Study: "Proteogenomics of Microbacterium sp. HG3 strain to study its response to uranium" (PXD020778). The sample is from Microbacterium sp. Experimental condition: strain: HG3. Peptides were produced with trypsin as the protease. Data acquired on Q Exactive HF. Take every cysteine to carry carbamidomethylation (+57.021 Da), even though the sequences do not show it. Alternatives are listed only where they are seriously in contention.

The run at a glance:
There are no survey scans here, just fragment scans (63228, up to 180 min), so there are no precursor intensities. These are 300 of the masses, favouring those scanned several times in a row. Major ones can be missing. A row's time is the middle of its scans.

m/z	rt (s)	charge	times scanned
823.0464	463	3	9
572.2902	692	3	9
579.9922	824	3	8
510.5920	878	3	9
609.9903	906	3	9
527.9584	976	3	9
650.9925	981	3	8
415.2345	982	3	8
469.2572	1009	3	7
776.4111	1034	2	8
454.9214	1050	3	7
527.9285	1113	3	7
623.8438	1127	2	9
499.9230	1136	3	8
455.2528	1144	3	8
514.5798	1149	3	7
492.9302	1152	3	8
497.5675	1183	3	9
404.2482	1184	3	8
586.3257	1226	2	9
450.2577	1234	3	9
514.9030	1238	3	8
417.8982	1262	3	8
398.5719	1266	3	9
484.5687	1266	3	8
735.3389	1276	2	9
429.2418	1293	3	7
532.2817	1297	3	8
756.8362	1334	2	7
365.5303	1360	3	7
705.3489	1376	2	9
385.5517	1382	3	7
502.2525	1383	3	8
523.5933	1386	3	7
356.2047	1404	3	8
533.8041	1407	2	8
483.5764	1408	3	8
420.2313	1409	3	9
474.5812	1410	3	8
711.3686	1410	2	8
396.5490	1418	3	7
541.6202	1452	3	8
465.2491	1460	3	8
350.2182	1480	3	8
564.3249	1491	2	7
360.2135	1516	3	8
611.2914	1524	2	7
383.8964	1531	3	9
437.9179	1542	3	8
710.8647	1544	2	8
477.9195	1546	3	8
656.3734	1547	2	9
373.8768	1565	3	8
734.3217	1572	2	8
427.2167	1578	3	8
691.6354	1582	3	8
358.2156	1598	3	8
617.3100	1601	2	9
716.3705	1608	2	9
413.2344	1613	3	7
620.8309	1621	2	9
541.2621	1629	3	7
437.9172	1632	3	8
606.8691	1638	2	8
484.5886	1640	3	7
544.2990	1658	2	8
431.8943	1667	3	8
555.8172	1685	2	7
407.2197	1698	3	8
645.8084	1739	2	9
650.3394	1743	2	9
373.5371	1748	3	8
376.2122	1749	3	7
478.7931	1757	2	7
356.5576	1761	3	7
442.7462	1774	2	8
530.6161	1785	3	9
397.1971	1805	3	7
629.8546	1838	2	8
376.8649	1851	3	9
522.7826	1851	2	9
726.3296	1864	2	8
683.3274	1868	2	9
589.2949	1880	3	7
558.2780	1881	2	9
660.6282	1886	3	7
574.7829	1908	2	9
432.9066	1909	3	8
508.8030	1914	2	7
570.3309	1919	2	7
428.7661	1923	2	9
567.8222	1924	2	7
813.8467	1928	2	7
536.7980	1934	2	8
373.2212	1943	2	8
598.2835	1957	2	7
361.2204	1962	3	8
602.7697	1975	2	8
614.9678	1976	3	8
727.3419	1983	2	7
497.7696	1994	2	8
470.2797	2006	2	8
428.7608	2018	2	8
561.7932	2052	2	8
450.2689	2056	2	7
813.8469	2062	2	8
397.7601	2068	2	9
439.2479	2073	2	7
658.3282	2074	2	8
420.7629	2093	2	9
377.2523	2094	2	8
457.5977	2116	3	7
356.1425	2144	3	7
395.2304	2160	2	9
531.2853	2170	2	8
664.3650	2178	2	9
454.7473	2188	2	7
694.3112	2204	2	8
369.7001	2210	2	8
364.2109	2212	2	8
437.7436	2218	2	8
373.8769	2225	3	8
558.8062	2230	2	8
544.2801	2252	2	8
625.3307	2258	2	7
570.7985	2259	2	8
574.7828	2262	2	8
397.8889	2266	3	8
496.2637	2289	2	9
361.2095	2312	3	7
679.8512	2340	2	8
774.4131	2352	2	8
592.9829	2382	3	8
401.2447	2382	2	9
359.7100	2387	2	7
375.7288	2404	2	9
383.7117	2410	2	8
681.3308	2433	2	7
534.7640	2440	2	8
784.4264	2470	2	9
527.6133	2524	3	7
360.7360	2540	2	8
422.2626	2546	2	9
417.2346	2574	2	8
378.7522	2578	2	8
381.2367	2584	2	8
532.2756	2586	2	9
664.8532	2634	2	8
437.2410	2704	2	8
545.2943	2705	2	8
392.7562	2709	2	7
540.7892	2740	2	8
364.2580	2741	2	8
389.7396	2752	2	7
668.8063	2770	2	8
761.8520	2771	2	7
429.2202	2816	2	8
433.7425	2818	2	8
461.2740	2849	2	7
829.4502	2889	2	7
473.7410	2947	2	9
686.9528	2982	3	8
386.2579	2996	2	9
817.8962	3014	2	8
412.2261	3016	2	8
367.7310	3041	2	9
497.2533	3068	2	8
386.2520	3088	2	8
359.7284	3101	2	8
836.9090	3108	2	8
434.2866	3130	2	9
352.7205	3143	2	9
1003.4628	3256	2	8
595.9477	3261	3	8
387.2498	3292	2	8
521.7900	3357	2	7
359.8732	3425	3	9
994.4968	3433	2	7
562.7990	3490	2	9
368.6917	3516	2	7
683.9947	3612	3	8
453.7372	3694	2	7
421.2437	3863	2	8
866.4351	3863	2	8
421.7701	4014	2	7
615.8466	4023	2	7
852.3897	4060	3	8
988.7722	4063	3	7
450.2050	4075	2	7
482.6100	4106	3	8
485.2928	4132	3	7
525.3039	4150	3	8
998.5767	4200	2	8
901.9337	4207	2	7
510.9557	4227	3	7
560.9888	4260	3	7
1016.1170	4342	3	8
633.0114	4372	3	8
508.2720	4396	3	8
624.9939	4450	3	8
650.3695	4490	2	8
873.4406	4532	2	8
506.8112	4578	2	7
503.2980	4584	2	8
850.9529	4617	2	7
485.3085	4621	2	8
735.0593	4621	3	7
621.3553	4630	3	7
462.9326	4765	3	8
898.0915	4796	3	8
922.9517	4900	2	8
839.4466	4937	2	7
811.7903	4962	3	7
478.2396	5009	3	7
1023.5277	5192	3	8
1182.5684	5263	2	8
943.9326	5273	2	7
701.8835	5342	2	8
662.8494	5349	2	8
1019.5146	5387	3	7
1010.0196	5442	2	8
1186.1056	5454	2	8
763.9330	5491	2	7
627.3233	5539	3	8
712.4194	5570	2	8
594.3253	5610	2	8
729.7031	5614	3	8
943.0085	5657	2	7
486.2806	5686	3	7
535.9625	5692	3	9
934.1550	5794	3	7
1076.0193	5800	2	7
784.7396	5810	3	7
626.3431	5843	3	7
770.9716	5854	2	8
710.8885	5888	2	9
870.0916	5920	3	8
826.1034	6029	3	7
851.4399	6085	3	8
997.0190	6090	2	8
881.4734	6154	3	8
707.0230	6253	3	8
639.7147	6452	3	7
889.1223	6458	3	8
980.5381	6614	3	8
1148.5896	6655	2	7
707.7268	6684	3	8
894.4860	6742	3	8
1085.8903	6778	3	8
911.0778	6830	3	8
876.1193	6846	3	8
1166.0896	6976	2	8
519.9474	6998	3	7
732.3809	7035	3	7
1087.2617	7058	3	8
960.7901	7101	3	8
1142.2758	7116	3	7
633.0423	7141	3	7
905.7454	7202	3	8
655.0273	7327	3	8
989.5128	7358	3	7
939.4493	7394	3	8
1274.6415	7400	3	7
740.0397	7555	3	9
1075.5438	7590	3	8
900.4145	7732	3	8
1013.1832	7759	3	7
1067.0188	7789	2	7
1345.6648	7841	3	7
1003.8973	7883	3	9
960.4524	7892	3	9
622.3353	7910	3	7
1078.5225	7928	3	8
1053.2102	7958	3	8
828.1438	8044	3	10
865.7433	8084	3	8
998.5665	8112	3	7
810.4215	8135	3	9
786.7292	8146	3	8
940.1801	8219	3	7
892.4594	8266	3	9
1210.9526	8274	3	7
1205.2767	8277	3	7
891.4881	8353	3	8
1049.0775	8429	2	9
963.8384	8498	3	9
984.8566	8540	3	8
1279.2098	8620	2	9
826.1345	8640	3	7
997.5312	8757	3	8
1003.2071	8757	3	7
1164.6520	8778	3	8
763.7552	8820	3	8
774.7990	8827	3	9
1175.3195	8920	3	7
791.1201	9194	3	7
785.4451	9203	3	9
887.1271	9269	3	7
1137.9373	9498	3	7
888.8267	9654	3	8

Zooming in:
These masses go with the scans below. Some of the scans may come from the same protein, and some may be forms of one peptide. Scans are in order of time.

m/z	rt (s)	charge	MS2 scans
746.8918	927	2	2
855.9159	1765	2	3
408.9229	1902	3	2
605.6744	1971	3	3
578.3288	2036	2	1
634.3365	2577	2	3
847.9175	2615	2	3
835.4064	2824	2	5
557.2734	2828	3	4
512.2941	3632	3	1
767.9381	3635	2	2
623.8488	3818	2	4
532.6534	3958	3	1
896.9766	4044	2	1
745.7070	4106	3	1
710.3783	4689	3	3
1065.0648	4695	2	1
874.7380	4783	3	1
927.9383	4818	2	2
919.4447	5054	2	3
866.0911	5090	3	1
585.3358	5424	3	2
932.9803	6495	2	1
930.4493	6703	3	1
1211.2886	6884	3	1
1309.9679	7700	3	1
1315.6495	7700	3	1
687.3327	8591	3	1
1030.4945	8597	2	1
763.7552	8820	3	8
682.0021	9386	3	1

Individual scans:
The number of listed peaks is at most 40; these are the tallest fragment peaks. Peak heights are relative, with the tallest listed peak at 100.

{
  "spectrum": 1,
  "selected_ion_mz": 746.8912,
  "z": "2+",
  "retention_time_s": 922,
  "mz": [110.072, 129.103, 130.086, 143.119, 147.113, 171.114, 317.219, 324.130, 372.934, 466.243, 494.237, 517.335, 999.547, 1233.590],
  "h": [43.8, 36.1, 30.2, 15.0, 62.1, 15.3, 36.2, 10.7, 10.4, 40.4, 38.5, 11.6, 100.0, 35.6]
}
Hits:
#1 AVGEHPQAADTVGIK	0.90
Protein: ABC transporter permease (DC432_00250, A0A2T7WXK9, Microbacterium testaceum)
Marked peaks: y10+ (999.547) | y1+ (147.113) | H immonium (110.072) | a5+ (466.243) | b5+ (494.237) | y3+ (317.219) | y1-H2O+ (129.103) | b13+ (1233.590) | y1-NH3+ (130.086) | b2+ (171.114) | a2+ (143.119) | y5+ (517.335) | GEH internal (324.130)

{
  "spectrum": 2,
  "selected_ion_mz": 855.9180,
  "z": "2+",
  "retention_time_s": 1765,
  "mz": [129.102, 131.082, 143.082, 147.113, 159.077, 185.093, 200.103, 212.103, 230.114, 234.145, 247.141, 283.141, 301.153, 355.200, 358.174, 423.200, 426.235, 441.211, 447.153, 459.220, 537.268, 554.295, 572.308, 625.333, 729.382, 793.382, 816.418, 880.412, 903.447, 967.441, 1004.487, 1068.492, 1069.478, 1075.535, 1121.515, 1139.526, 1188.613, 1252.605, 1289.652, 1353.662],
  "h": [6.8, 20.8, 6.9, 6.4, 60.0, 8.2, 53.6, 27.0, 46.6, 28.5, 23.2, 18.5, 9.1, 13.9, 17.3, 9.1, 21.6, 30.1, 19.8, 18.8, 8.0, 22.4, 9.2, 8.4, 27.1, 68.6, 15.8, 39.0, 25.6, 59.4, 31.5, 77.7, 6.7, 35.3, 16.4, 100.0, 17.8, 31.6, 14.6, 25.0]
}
Hits:
#1 SAAQTLATSSPSM(ox)DISK	0.99
Protein: Threonine synthase (thrC, A0A4Y4B651, Microbacterium maritypicum)
Marked peaks: y11+ (1139.526) | y10+ (1068.492) | y7+ (793.382) | b2+ (159.077) | y9+ (967.441) | AQ internal (200.103) | b3+ (230.114) | y8+ (880.412) | y11-CH4SO+ (1075.535) | y12+ (1252.605) | y10-CH4SO+ (1004.487) | b5-H2O+ (441.211) | y2+ (234.145) | y7-CH4SO+ (729.382) | b3-H2O+ (212.103) | y9-CH4SO+ (903.447) | y13+ (1353.662) | b6-H2O+ (554.295) | a2+ (131.082) | PSM(ox)D internal (447.153) | b5+ (459.220) | AQT-H2O internal (283.141) | y12-CH4SO+ (1188.613) | b4+ (358.174) | y11-H2O+ (1121.515) | y8-CH4SO+ (816.418) | b6+ (572.308) | AQT internal (301.153) | b7-H2O+ (625.333) | SP internal (185.093) | AA internal (143.082) | y1-H2O+ (129.102) | y1+ (147.113)

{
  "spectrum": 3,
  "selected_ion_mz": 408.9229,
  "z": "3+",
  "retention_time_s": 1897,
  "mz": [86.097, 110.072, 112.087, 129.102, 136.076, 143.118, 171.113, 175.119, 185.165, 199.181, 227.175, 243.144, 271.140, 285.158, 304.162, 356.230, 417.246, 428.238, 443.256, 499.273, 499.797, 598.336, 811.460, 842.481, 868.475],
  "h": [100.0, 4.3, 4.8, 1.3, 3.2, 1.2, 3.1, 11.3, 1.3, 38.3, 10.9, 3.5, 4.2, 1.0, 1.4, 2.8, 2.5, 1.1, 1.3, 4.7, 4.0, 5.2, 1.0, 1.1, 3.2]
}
Hits:
#1 LLLGGGVVANRR	0.90
Marked peaks: L/I immonium (86.097) | a2+ (199.181) | y1+ (175.119) | b2+ (227.175) | y5-NH3+ (598.336) | R-NH3 immonium (112.087) | y4-NH3+ (499.273) | GGGV internal (271.140) | y10++ (499.797) | y9-NH3+ (868.475) | LG internal (171.113) | y9++ (443.256) | LG-CO internal (143.118) | y3-NH3+ (428.238) | VAN internal (285.158) | y8-NH3+ (811.460)

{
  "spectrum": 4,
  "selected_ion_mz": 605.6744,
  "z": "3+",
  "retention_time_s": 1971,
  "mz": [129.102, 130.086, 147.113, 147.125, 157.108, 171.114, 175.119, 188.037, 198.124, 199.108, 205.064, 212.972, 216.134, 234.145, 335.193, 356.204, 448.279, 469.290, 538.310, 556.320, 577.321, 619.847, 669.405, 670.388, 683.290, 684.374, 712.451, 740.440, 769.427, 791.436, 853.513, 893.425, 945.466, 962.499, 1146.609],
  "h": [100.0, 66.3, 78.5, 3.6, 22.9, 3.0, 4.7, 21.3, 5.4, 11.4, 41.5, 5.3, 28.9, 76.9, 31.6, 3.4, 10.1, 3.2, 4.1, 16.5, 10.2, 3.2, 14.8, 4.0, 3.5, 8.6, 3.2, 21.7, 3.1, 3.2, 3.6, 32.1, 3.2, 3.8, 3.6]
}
Hits:
#1 RQAISLAINRDEITSK	0.99
Marked peaks: y1-H2O+ (129.102) | y1+ (147.113) | y2+ (234.145) | y1-NH3+ (130.086) | y3+ (335.193) | y2-H2O+ (216.134) | b7+ (740.440) | b5+ (556.320) | b6+ (669.405) | y5+ (577.321) | y4+ (448.279) | b12++ (684.374) | b5-H2O+ (538.310) | y8+ (962.499) | y10+ (1146.609) | b8+ (853.513) | b3+ (356.204) | a7+ (712.451) | y8-NH3+ (945.466) | b4+ (469.290) | b11++ (619.847) | b14++ (791.436)

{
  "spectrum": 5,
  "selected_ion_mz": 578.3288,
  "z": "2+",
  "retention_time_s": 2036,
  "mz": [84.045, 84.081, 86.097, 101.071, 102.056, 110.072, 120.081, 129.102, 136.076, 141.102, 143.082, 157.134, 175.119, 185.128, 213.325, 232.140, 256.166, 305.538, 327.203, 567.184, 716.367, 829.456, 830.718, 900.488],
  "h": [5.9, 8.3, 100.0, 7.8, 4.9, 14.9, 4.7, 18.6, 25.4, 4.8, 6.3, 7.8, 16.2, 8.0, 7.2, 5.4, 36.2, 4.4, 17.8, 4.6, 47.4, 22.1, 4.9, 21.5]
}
Hits:
#1 AALALGEQVQR	0.99
Protein: Agmatinase (speB, A0ACD4B5B4, Microbacterium maritypicum)
Marked peaks: L/I immonium (86.097) | y6+ (716.367) | b3+ (256.166) | y7+ (829.456) | y8+ (900.488) | b4+ (327.203) | y1+ (175.119) | AL internal (185.128) | AL-CO internal (157.134) | Q immonium (101.071) | b2+ (143.082) | E-H2O immonium (84.045) | E immonium (102.056)

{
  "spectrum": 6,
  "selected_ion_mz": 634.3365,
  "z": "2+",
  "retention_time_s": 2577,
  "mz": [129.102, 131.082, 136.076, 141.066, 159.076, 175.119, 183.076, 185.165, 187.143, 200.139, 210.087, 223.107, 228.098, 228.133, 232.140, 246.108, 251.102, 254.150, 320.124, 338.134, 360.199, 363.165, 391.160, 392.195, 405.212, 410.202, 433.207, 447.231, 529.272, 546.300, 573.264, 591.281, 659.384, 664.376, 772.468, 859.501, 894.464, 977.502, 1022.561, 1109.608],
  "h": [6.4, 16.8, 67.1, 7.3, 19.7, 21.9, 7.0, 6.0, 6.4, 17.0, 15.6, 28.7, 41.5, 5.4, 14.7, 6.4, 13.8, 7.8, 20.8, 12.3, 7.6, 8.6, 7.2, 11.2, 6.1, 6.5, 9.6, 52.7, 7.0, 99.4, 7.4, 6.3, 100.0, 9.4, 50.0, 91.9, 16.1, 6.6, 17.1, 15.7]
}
Hits:
#1 ASSYSLIVSQGR	0.99
Marked peaks: y6+ (659.384) | y5+ (546.300) | y8+ (859.501) | Y immonium (136.076) | y4+ (447.231) | y7+ (772.468) | b3-H2O+ (228.098) | SY-CO internal (223.107) | y1+ (175.119) | SSY-H2O internal (320.124) | b2+ (159.076) | y9+ (1022.561) | a2+ (131.082) | y2+ (232.140) | SY internal (251.102) | SSY internal (338.134) | y3+ (360.199) | b2-H2O+ (141.066) | b4-H2O+ (391.160) | y5-NH3+ (529.272) | b3+ (246.108) | b6-H2O+ (591.281)

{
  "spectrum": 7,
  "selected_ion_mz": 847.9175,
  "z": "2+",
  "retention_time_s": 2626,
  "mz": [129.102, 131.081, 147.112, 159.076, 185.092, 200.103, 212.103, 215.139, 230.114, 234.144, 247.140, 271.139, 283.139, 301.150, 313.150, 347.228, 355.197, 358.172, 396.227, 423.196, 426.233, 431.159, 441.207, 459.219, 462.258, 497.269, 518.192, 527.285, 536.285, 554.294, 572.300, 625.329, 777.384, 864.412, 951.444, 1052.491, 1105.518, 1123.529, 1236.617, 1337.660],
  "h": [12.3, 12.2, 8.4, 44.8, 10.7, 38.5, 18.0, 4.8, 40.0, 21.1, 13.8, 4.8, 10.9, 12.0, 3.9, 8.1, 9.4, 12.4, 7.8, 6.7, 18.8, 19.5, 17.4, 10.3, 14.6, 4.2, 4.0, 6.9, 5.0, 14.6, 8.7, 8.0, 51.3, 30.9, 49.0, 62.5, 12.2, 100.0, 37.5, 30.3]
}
Against scan 2, this peptide measures about 16.00 Da lighter. Recurring here: scan 2's b2+, b3+, b4+, b5+, b6+, y1+ and y2+. Shifted by that mass: scan 2's y7+ to 777.384, y8+ to 864.412, y9+ to 951.444, y10+ to 1052.491, y11+ to 1123.529.
Hits:
#1 SAAQTLATSSPSMDISK	0.99
Protein: Threonine synthase (thrC, A0A4Y4B651, Microbacterium maritypicum)
Marked peaks: y11+ (1123.529) | y10+ (1052.491) | y7+ (777.384) | y9+ (951.444) | b2+ (159.076) | b3+ (230.114) | AQ internal (200.103) | y12+ (1236.617) | y8+ (864.412) | y13+ (1337.660) | y2+ (234.144) | PSMD internal (431.159) | b3-H2O+ (212.103) | b5-H2O+ (441.207) | y4+ (462.258) | b6-H2O+ (554.294) | b4+ (358.172) | y1-H2O+ (129.102) | y11-H2O+ (1105.518) | a2+ (131.081) | AQT internal (301.150) | AQT-H2O internal (283.139) | SP internal (185.092) | b5+ (459.219) | b6+ (572.300) | y1+ (147.112) | y3+ (347.228) | b7-H2O+ (625.329) | TL internal (215.139) | AAQ internal (271.139)

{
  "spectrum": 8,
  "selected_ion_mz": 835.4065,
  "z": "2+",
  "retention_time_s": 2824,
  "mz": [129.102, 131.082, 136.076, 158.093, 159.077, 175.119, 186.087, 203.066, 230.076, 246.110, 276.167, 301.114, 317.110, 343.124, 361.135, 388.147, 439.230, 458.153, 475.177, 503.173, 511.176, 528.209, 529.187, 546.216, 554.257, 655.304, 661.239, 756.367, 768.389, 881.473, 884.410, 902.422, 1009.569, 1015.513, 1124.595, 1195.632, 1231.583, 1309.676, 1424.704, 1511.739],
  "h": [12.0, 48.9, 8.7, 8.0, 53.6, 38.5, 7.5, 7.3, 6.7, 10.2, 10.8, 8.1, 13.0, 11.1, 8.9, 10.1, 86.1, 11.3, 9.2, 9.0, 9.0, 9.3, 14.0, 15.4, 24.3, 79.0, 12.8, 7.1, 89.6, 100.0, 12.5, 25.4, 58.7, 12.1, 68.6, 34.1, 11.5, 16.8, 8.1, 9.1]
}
Hits:
#1 SASDNADKLITDYTR	0.99
Protein: F0F1 ATP synthase subunit gamma (NMQ05_10725, A0ACD4B256, Microbacterium maritypicum)
Marked peaks: y7+ (881.473) | y6+ (768.389) | y3+ (439.230) | y5+ (655.304) | y9+ (1124.595) | y8+ (1009.569) | b2+ (159.077) | a2+ (131.082) | y1+ (175.119) | y10+ (1195.632) | b9+ (902.422) | y4+ (554.257) | y11+ (1309.676) | b6+ (546.216) | b6-NH3+ (529.187) | SDN internal (317.110) | b7+ (661.239) | b9-H2O+ (884.410) | b10+ (1015.513) | b12+ (1231.583) | b5-NH3+ (458.153) | b4-H2O+ (343.124) | y2+ (276.167) | b3+ (246.110) | ASDN internal (388.147) | b6-H2O+ (528.209) | b5+ (475.177) | y13+ (1511.739) | b4+ (361.135) | Y immonium (136.076) | DNA internal (301.114) | y12+ (1424.704) | y1-NH3+ (158.093) | NA internal (186.087) | SD internal (203.066) | y13++ (756.367) | DN internal (230.076)

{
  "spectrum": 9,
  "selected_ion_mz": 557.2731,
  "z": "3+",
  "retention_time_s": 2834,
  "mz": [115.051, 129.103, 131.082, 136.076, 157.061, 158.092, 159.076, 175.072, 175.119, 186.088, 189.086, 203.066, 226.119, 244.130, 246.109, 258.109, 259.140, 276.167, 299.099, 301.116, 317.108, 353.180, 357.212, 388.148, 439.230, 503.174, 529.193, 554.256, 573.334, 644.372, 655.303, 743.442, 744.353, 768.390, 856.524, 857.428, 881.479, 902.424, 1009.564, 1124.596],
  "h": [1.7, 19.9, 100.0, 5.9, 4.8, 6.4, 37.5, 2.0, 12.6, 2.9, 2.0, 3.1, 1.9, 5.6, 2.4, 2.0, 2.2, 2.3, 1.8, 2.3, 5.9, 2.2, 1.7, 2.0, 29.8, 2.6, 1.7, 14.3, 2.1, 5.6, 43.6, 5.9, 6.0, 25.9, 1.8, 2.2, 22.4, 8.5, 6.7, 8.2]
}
The same neutral mass as scan 8, at another charge and at about the same time. Recurring here: scan 8's y2+, y3+, y4+, y5+, y6+, y7+, y8+ and y9+.
Hits:
#1 SASDNADKLITDYTR	0.99
Protein: F0F1 ATP synthase subunit gamma (NMQ05_10725, A0ACD4B256, Microbacterium maritypicum)
Marked peaks: a2+ (131.082) | y5+ (655.303) | b2+ (159.076) | y3+ (439.230) | y6+ (768.390) | y7+ (881.479) | y4+ (554.256) | y1+ (175.119) | b9+ (902.424) | y9+ (1124.596) | y8+ (1009.564) | y1-NH3+ (158.092) | Y immonium (136.076) | SDN internal (317.108) | DK internal (244.130) | SD internal (203.066) | NA internal (186.088) | b3+ (246.109) | DNA internal (301.116) | y2+ (276.167) | y2-NH3+ (259.140) | ASDN internal (388.148) | SD-CO internal (175.072) | SDN-H2O internal (299.099) | DKL internal (357.212) | b6-NH3+ (529.193)

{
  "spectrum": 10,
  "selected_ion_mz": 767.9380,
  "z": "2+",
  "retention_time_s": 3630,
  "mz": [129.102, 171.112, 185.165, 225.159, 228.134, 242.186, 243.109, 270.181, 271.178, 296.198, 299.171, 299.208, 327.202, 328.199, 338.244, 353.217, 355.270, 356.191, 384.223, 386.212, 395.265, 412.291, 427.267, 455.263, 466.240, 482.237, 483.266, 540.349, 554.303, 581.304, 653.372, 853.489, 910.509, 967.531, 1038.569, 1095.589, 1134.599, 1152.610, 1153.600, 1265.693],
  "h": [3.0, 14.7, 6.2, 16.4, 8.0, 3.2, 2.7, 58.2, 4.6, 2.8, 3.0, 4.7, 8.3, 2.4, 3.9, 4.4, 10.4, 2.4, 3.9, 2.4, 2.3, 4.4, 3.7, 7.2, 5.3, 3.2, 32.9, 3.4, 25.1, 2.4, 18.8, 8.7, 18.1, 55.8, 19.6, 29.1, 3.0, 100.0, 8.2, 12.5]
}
Hits:
#1 LGVIGGAGGSLVAPGGPR	0.99
Marked peaks: y14+ (1152.610) | b3+ (270.181) | y11+ (967.531) | y5+ (483.266) | y13+ (1095.589) | y6+ (554.303) | y12+ (1038.569) | y7+ (653.372) | y10+ (910.509) | b2+ (171.112) | y15+ (1265.693) | y9+ (853.489) | GVIG internal (327.202) | IGG internal (228.134) | y5-NH3+ (466.240) | a3+ (242.186) | IGGA internal (299.171) | y14-H2O+ (1134.599) | GGAG internal (243.109) | y4+ (386.212)

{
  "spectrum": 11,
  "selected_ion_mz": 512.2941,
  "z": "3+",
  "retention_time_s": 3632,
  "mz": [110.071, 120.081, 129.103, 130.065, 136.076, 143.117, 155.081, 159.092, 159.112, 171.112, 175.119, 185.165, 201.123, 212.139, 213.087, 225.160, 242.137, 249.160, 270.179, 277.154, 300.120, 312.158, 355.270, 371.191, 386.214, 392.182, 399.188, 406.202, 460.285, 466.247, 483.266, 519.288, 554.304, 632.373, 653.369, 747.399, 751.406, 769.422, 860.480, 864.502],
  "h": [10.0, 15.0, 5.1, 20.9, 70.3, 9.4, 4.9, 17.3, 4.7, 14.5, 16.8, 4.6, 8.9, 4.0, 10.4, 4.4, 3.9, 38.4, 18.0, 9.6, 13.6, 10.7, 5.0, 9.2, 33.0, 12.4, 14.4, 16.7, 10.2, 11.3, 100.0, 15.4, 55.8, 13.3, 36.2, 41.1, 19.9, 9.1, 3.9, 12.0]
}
Same neutral mass as scan 10, in a different charge state and at about the same time. The peaks in common include scan 10's b2+, b3+, y4+, y5+, y6+ and y7+.
Hits:
#1 LGVIGGAGGSLVAPGGPR	0.90
Marked peaks: y5+ (483.266) | y6+ (554.304) | y7+ (653.369) | y4+ (386.214) | b10-H2O+ (751.406) | b3+ (270.179) | y1+ (175.119) | b2+ (171.112) | a2+ (143.117) | b10+ (769.422) | SL internal (201.123) | PG internal (155.081) | y5++ (242.137)

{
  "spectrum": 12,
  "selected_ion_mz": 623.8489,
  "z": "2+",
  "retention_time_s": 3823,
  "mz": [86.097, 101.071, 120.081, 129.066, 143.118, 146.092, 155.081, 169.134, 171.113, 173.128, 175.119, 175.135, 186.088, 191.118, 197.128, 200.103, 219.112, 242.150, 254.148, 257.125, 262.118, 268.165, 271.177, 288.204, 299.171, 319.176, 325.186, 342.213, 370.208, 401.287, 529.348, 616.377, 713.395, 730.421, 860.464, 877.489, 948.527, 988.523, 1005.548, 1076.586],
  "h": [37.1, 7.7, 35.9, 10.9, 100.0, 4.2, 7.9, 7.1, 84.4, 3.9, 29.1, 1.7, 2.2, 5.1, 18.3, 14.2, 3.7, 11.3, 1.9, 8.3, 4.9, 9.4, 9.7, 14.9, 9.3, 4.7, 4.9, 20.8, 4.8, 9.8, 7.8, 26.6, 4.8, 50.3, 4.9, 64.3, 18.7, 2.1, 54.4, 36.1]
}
Hits:
#1 GLAGAFNSQILR	0.99
Protein: F0F1 ATP synthase subunit gamma (NMQ05_10725, A0ACD4B256, Microbacterium maritypicum)
Marked peaks: a2+ (143.118) | b2+ (171.113) | y7+ (877.489) | y9+ (1005.548) | y6+ (730.421) | L/I immonium (86.097) | y10+ (1076.586) | F immonium (120.081) | y1+ (175.119) | y5+ (616.377) | a5+ (342.213) | y8+ (948.527) | y2+ (288.204) | AGA internal (200.103) | b3+ (242.150) | AG internal (129.066) | y3+ (401.287) | y2-NH3+ (271.177) | b4+ (299.171) | y4+ (529.348) | Q immonium (101.071) | AF-CO internal (191.118) | y7-NH3+ (860.464) | FN internal (262.118) | y6-NH3+ (713.395) | b5+ (370.208) | AF internal (219.112) | y9-NH3+ (988.523)

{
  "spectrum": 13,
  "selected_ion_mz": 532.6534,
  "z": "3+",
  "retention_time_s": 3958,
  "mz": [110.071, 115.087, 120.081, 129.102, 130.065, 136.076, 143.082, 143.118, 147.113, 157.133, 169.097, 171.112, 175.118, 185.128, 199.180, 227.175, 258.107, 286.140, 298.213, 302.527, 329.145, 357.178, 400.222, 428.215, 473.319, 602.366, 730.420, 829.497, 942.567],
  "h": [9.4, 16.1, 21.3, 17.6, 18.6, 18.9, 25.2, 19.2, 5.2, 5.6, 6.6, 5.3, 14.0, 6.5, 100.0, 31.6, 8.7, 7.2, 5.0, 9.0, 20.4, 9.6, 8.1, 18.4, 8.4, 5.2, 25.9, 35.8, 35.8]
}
Hits:
#1 LLAAADVIVQEGLRK	0.99
Marked peaks: a2+ (199.180) | y7+ (829.497) | y8+ (942.567) | b2+ (227.175) | y6+ (730.420) | AA internal (143.082) | AAAD internal (329.145) | GL-CO internal (143.118) | QEGL internal (428.215) | y1-H2O+ (129.102) | AA-CO internal (115.087) | VQE internal (357.178) | QE internal (258.107) | y4+ (473.319) | ADV internal (286.140) | LA internal (185.128) | LA-CO internal (157.133) | GL internal (171.112) | y5+ (602.366) | y1+ (147.113) | b3+ (298.213)

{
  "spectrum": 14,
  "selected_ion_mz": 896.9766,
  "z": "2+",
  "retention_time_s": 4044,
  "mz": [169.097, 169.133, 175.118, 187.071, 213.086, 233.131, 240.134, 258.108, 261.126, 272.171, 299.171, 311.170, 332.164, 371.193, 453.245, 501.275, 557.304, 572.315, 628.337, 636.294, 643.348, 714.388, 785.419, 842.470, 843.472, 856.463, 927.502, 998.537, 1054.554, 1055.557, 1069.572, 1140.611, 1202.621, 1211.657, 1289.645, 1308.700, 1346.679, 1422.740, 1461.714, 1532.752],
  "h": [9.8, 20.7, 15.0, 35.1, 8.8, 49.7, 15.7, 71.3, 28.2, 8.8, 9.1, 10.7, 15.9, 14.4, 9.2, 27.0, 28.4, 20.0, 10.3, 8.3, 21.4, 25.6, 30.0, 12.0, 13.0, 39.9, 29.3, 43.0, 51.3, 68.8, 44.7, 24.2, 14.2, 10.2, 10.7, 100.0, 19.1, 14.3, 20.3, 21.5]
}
Hits:
#1 DAALNPAAAAAAAAAAPASAR	0.90
Marked peaks: y16+ (1308.700) | b3+ (258.108) | y13+ (1069.572) | y12+ (998.537) | y10+ (856.463) | b2+ (187.071) | y9+ (785.419) | y11+ (927.502) | y5+ (501.275) | y8+ (714.388) | y14+ (1140.611) | y7+ (643.348) | y6+ (572.315) | PAA internal (240.134) | y1+ (175.118) | b4+ (371.193) | y17+ (1422.740) | PAAA internal (311.170) | y15+ (1211.657) | PA internal (169.097) | PAAAAA internal (453.245) | ALN internal (299.171) | b7-NH3+ (636.294)
Probably co-isolated: M(ox)IADGSFPDLTAPTSPR [z=2] - b2+ (261.126) | y2+ (272.171) | b3+ (332.164) | y5+ (557.304) | y6+ (628.337) | y8+ (842.470) | y10+ (1054.554)

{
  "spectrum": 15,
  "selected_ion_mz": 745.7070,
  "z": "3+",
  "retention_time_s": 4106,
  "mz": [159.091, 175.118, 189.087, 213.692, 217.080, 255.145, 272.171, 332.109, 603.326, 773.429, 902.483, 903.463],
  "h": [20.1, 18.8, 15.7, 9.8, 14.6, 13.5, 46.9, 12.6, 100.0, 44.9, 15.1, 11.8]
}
Hits:
#1 SEDPIHVGPVSNTEGLPSFPR	0.90
Marked peaks: y5+ (603.326) | y2+ (272.171) | y7+ (773.429) | y1+ (175.118) | a2+ (189.087) | y8+ (902.483) | b2+ (217.080) | y2-NH3+ (255.145) | b3+ (332.109)

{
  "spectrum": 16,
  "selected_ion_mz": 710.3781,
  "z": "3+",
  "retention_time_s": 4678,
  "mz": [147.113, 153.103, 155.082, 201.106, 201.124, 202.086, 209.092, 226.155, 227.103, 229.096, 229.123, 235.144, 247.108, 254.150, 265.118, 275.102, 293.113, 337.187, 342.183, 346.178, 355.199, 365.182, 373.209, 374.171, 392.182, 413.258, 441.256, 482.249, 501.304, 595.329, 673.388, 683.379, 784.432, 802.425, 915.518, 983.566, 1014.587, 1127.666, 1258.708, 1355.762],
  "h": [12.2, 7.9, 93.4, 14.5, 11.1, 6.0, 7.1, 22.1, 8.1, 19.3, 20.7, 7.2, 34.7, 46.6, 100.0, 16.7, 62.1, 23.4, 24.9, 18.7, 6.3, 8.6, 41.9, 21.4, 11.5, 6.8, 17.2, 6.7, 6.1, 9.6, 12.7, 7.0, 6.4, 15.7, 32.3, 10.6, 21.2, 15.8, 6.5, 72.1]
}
Hits:
#1 EYVEPGVPMLVLETAKPEK	0.99
Protein: Threonine synthase (thrC, A0A4Y4B651, Microbacterium maritypicum)
Marked peaks: a2+ (265.118) | PG internal (155.082) | y12+ (1355.762) | b2+ (293.113) | PGV internal (254.150) | y3+ (373.209) | y8+ (915.518) | PML internal (342.183) | KP internal (226.155) | b3-H2O+ (374.171) | y9+ (1014.587) | VPML internal (441.256) | b2-H2O+ (275.102) | y10+ (1127.666) | y7+ (802.425) | y6+ (673.388) | y1+ (147.113) | b3+ (392.182) | PGVPML internal (595.329) | EP internal (227.103) | EP-H2O internal (209.092) | PMLVLE internal (683.379) | y11+ (1258.708) | y3-H2O+ (355.199) | y4+ (501.304)

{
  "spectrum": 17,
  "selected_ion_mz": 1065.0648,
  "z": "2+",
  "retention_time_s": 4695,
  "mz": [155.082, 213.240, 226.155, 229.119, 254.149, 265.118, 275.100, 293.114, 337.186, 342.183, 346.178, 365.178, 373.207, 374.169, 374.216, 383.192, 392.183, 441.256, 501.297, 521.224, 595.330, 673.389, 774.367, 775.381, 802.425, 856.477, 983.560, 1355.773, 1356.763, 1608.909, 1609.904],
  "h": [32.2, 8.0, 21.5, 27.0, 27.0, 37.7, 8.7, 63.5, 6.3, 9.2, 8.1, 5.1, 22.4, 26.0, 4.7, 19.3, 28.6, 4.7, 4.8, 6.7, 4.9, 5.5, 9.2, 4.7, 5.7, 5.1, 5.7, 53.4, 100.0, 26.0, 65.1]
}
Same neutral mass as scan 16, in a different charge state and at about the same time. The peaks in common include that scan's b2+, b3+, y3+, y4+, y6+, y7+ and y12+.
Hits:
#1 EYVEPGVPMLVLETAKPEK	0.90
Protein: Threonine synthase (thrC, A0A4Y4B651, Microbacterium maritypicum)
Marked peaks: b2+ (293.114) | y12+ (1355.773) | a2+ (265.118) | PG internal (155.082) | b3+ (392.183) | PGV internal (254.149) | VE internal (229.119) | y15+ (1608.909) | b3-H2O+ (374.169) | y3+ (373.207) | KP internal (226.155) | VEPG internal (383.192) | b7+ (774.367) | PML internal (342.183) | b2-H2O+ (275.100) | b4+ (521.224) | y7+ (802.425) | y6+ (673.389) | PGVPML internal (595.330) | y4+ (501.297) | VPML internal (441.256)

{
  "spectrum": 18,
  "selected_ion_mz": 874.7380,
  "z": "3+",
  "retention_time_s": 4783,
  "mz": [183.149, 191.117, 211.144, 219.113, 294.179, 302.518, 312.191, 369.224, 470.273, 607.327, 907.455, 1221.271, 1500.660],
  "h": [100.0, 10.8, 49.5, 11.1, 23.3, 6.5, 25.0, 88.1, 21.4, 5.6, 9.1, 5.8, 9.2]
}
Hits:
#1 FAPLTSYAGDVDCNGFWNHTPPR	0.90
Protein: Uncharacterized protein (PWF71_14700, A0AAJ5VA82, Microbacterium maritypicum)
Marked peaks: PL-CO internal (183.149) | y3+ (369.224) | PL internal (211.144) | PLT internal (312.191) | PLT-H2O internal (294.179) | y4+ (470.273) | b2+ (219.113) | a2+ (191.117) | y7+ (907.455) | y5+ (607.327)

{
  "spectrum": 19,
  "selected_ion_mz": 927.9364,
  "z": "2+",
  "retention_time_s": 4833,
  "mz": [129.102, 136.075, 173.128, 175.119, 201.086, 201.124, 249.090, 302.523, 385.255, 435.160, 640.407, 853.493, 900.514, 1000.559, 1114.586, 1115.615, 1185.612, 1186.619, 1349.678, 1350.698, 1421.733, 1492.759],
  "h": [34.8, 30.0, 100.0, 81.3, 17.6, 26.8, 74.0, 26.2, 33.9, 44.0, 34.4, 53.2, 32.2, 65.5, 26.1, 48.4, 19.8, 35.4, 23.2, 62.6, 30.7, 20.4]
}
Hits: not identified

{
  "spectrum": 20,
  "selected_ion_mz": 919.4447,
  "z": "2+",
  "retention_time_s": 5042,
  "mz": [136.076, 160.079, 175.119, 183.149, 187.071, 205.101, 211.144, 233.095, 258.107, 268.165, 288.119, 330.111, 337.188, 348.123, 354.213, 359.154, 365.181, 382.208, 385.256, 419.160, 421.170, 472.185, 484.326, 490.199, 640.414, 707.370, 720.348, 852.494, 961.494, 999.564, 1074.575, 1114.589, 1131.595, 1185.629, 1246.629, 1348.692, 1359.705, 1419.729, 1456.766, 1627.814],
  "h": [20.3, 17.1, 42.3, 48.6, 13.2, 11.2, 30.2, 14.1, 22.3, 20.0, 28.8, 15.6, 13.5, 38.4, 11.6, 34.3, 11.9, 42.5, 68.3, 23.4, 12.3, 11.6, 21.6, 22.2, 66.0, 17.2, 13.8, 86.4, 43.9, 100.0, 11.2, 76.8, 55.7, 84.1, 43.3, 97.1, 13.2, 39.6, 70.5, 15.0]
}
Hits:
#1 MTDAAYADFPDGVVPLR	0.99
Protein: Threonine synthase (thrC, A0A4Y4B651, Microbacterium maritypicum)
Marked peaks: y9+ (999.564) | y12+ (1348.692) | y8+ (852.494) | y11+ (1185.629) | y10+ (1114.589) | y3+ (385.256) | y6+ (640.414) | PL-CO internal (183.149) | y1+ (175.119) | y13+ (1419.729) | b3+ (348.123) | TDAA internal (359.154) | PL internal (211.144) | TDA internal (288.119) | b4+ (419.160) | DAA internal (258.107) | b5+ (490.199) | y4+ (484.326) | Y immonium (136.076) | b3-H2O+ (330.111) | b2+ (233.095) | DA internal (187.071) | DAAY internal (421.170) | b5-H2O+ (472.185) | a2+ (205.101)

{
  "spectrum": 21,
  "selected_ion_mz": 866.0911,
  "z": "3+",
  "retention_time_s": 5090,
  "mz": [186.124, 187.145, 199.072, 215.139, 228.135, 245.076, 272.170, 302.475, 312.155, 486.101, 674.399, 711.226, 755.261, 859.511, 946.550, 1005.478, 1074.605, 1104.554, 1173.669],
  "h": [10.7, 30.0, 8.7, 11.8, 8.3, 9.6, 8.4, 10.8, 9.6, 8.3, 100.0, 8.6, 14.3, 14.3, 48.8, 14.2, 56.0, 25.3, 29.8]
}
Hits: none found

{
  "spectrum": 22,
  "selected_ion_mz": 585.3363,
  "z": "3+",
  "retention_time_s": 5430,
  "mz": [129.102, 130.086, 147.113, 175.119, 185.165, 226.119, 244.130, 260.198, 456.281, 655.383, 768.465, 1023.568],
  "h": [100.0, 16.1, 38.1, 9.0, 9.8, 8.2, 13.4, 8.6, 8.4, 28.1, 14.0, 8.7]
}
Hits:
#1 VDKILVGGGM(ox)LFTFLK	0.90
Marked peaks: y1-H2O+ (129.102) | y1+ (147.113) | y5+ (655.383) | y1-NH3+ (130.086) | y6+ (768.465) | DK internal (244.130) | y2+ (260.198) | b4+ (456.281)

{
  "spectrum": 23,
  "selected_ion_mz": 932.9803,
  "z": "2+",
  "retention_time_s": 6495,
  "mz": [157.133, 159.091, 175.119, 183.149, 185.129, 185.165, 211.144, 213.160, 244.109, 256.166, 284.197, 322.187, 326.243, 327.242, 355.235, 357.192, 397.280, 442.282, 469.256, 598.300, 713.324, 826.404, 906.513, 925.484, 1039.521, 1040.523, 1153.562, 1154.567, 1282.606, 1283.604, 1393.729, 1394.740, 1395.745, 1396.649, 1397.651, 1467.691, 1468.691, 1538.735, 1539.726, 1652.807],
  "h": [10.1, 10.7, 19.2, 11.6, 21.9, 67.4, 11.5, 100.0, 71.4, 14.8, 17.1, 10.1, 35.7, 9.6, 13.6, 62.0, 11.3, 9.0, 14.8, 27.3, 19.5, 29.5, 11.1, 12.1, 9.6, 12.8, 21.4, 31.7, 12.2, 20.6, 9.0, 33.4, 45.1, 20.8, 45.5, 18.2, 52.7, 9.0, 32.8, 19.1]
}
Hits:
#1 LVLAAN(deam)ENNVLDEFFR	0.65
#2 LVLAANENNVLDEFFR selected as M+1	0.30
Protein: Threonine synthase (thrC, A0A4Y4B651, Microbacterium maritypicum)
Marked peaks for the first candidate: b2+ (213.160) | a2+ (185.165) | b3+ (326.243) | y13+ (1539.726) | y6+ (826.404) | y4+ (598.300) | LA internal (185.129) | y9+ (1153.562) | y5+ (713.324) | y1+ (175.119) | y14+ (1652.807) | VLA internal (284.197) | y3+ (469.256) | LAA internal (256.166) | VLAA internal (355.235) | y10+ (1282.606) | y7+ (925.484) | b4+ (397.280) | y2+ (322.187) | LA-CO internal (157.133) | y8+ (1039.521)

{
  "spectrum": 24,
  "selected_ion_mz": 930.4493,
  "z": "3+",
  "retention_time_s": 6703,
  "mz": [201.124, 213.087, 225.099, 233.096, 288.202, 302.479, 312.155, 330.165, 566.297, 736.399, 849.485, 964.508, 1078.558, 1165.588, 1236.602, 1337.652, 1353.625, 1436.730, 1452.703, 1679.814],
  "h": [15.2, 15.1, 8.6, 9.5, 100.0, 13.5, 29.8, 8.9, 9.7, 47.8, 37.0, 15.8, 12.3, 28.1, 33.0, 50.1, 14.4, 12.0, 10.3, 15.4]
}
Hits:
#1 VSLDDAWSHVGWVTASNDLGLYDLR	0.90
Marked peaks: y2+ (288.202) | y12+ (1337.652) | y6+ (736.399) | y7+ (849.485) | y11+ (1236.602) | y10+ (1165.588) | y8+ (964.508) | y15+ (1679.814) | SL internal (201.124) | b12+ (1353.625) | y9+ (1078.558) | y13+ (1436.730) | b13+ (1452.703) | y4+ (566.297) | SH internal (225.099)

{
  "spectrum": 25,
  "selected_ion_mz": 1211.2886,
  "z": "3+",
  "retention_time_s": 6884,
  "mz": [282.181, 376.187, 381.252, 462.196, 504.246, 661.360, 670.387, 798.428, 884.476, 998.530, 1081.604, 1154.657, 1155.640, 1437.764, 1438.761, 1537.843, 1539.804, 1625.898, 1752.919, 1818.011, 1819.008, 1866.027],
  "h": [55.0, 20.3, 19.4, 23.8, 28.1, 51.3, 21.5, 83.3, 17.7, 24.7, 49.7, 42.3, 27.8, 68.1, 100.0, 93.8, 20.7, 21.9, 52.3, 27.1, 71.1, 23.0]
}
Hits:
#1 ALSTGYPDTWAFAVDGLIGASPETLVTVHGGTVTAR selected as M+1	0.60
Marked peaks: y15+ (1537.843) | y8+ (798.428) | y18+ (1752.919) | y7+ (661.360) | y10+ (998.530) | y19+ (1866.027)

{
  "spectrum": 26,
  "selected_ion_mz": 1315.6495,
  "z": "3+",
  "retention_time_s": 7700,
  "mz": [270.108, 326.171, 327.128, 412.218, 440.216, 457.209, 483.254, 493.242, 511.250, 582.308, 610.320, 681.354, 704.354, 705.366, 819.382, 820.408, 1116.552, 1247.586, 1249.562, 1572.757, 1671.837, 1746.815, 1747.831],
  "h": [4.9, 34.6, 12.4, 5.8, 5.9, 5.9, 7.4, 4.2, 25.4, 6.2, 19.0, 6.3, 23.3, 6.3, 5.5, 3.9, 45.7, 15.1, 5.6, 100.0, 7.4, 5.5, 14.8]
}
Hits:
#1 GGM(ox)QPQSFSETLLEGLAPDGGLAVPEVMPTVDGETLER selected as M+1	0.55
Protein: Threonine synthase (thrC, A0A4Y4B651, Microbacterium maritypicum), if the peptide is right
Marked peaks: y14+ (1572.757) | y10+ (1116.552) | VPE internal (326.171) | PDGGLA internal (511.250) | y6+ (704.354) | y11+ (1247.586) | PDGG internal (327.128) | y15+ (1671.837) | PEVM internal (457.209) | PDGGL internal (440.216) | y7+ (819.382) | PDG internal (270.108)

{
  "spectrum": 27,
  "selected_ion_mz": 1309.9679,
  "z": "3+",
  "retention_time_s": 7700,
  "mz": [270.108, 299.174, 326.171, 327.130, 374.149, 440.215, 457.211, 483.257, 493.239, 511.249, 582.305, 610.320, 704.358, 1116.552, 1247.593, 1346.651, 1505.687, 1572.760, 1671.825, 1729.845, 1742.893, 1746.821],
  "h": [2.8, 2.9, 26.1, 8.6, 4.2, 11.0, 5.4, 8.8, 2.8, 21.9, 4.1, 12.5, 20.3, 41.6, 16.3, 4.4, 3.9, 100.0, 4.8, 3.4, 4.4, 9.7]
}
Hits:
#1 GGMQPQSFSETLLEGLAPDGGLAVPEVMPTVDGETLER	0.90
Protein: Threonine synthase (thrC, A0A4Y4B651, Microbacterium maritypicum)
Marked peaks: y14+ (1572.760) | y10+ (1116.552) | VPE internal (326.171) | PDGGLA internal (511.249) | y6+ (704.358) | y11+ (1247.593) | PDGGL internal (440.215) | b17+ (1746.821) | PDGG internal (327.130) | PEVM internal (457.211) | y15+ (1671.825) | y12+ (1346.651) | b4+ (374.149) | b14+ (1505.687) | GGLA internal (299.174) | PDG internal (270.108)

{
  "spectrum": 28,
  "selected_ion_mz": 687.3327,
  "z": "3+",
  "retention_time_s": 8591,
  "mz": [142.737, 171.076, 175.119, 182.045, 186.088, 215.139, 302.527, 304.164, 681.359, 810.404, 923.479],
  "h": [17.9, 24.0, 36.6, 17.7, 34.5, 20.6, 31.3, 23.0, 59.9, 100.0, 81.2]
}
Hits:
#1 DMAM(ox)QFLGQVLEYTLER	0.50
#2 DM(ox)AMQFLGQVLEYTLER	0.40
Protein: Threonine synthase (thrC, A0A4Y4B651, Microbacterium maritypicum)
Marked peaks for the first candidate: y6+ (810.404) | y7+ (923.479) | y5+ (681.359) | y1+ (175.119) | GQ internal (186.088) | y2+ (304.164) | TL internal (215.139)

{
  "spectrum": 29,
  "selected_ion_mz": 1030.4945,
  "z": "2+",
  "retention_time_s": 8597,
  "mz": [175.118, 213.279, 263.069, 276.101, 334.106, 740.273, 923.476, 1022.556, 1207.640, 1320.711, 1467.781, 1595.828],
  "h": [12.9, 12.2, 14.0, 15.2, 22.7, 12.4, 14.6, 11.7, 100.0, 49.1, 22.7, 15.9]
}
Hits:
#1 DM(ox)AMQFLGQVLEYTLER	0.99
Protein: Threonine synthase (thrC, A0A4Y4B651, Microbacterium maritypicum)
Marked peaks: y10+ (1207.640) | y11+ (1320.711) | b3+ (334.106) | y12+ (1467.781) | y13+ (1595.828) | y7+ (923.476) | b2+ (263.069) | y1+ (175.118) | b6+ (740.273) | y8+ (1022.556)

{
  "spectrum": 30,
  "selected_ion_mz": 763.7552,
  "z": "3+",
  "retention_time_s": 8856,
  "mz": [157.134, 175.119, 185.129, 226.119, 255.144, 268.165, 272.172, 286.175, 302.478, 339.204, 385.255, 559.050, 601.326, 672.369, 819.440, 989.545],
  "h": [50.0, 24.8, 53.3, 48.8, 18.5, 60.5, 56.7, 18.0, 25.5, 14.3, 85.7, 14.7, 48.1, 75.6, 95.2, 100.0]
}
Hits:
#1 ALTYPQLATEVLGLFATDIPR	0.90
Protein: Threonine synthase (thrC, A0A4Y4B651, Microbacterium maritypicum)
Marked peaks: y9+ (989.545) | y7+ (819.440) | y3+ (385.255) | y6+ (672.369) | b3-H2O+ (268.165) | y2+ (272.172) | b2+ (185.129) | a2+ (157.134) | PQ internal (226.119) | y5+ (601.326) | y1+ (175.119) | y2-NH3+ (255.144) | b3+ (286.175) | PQL internal (339.204)

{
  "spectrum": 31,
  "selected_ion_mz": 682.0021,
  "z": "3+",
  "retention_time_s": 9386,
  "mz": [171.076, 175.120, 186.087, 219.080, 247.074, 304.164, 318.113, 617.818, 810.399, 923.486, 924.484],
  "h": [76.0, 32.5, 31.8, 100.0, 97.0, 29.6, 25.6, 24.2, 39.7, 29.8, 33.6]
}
Compared with scan 29, the neutral mass is about 15.99 Da lighter. The peaks in common include scan 29's y1+ and y7+. Moved by the same mass: that scan's b2+ to 247.074, b3+ to 318.113.
Hits:
#1 DMAMQFLGQVLEYTLER	0.90
Protein: Threonine synthase (thrC, A0A4Y4B651, Microbacterium maritypicum)
Marked peaks: a2+ (219.080) | b2+ (247.074) | y6+ (810.399) | y7+ isotope (924.484) | y1+ (175.120) | GQ internal (186.087) | y7+ (923.486) | y2+ (304.164) | b3+ (318.113)

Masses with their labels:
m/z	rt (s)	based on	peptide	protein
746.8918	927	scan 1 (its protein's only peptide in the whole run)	AVGEHPQAADTVGIK	ABC transporter permease (A0A2T7WXK9) (rests on one peptide)
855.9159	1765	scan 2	SAAQTLATSSPSM(ox)DISK	thrC
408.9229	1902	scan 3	LLLGGGVVANRR	-
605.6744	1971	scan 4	RQAISLAINRDEITSK	-
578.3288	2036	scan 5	AALALGEQVQR	speB
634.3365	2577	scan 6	ASSYSLIVSQGR	-
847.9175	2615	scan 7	SAAQTLATSSPSMDISK	thrC
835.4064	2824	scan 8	SASDNADKLITDYTR	F0F1 ATP synthase subunit gamma (A0ACD4B256)
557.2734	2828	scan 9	SASDNADKLITDYTR	F0F1 ATP synthase subunit gamma (A0ACD4B256)
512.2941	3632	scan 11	LGVIGGAGGSLVAPGGPR	-
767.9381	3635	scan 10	LGVIGGAGGSLVAPGGPR	-
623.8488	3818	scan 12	GLAGAFNSQILR	F0F1 ATP synthase subunit gamma (A0ACD4B256)
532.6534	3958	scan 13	LLAAADVIVQEGLRK	-
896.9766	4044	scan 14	DAALNPAAAAAAAAAAPASAR	-
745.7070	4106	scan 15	SEDPIHVGPVSNTEGLPSFPR	-
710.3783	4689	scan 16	EYVEPGVPMLVLETAKPEK	thrC
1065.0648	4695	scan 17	EYVEPGVPMLVLETAKPEK	thrC
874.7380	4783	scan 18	FAPLTSYAGDVDCNGFWNHTPPR	Uncharacterized protein (A0AAJ5VA82)
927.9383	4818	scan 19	unknown	-
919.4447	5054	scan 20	MTDAAYADFPDGVVPLR	thrC
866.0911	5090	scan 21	unknown	-
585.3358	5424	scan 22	VDKILVGGGM(ox)LFTFLK	-
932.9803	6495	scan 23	LVLAAN(deam)ENNVLDEFFR (uncertain)	thrC
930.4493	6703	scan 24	VSLDDAWSHVGWVTASNDLGLYDLR	-
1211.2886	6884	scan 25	ALSTGYPDTWAFAVDGLIGASPETLVTVHGGTVTAR selected as M+1 (uncertain)	-
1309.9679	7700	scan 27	GGMQPQSFSETLLEGLAPDGGLAVPEVMPTVDGETLER	thrC
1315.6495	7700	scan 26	GGM(ox)QPQSFSETLLEGLAPDGGLAVPEVMPTVDGETLER selected as M+1 (uncertain)	thrC, if the peptide is right
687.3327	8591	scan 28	DMAM(ox)QFLGQVLEYTLER (site uncertain)	thrC
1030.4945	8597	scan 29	DM(ox)AMQFLGQVLEYTLER	thrC
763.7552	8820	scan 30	ALTYPQLATEVLGLFATDIPR	thrC
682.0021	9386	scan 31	DMAMQFLGQVLEYTLER	thrC

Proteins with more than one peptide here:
- Scans 2, 7, 16, 17, 20, 23, 27, 28, 29, 30 and 31: 7 peptides of Threonine synthase (thrC, A0A4Y4B651, Microbacterium maritypicum). These scans cover residues 8-45, 48-68, 74-90, 111-127, 276-291, 299-315 and 400-418 of its 467 residues. Scan 26 may belong here too.
- Scans 8, 9 and 12: 2 peptides of F0F1 ATP synthase subunit gamma (NMQ05_10725, A0ACD4B256, Microbacterium maritypicum). These scans cover residues 87-98 and 257-271 of its 298 residues.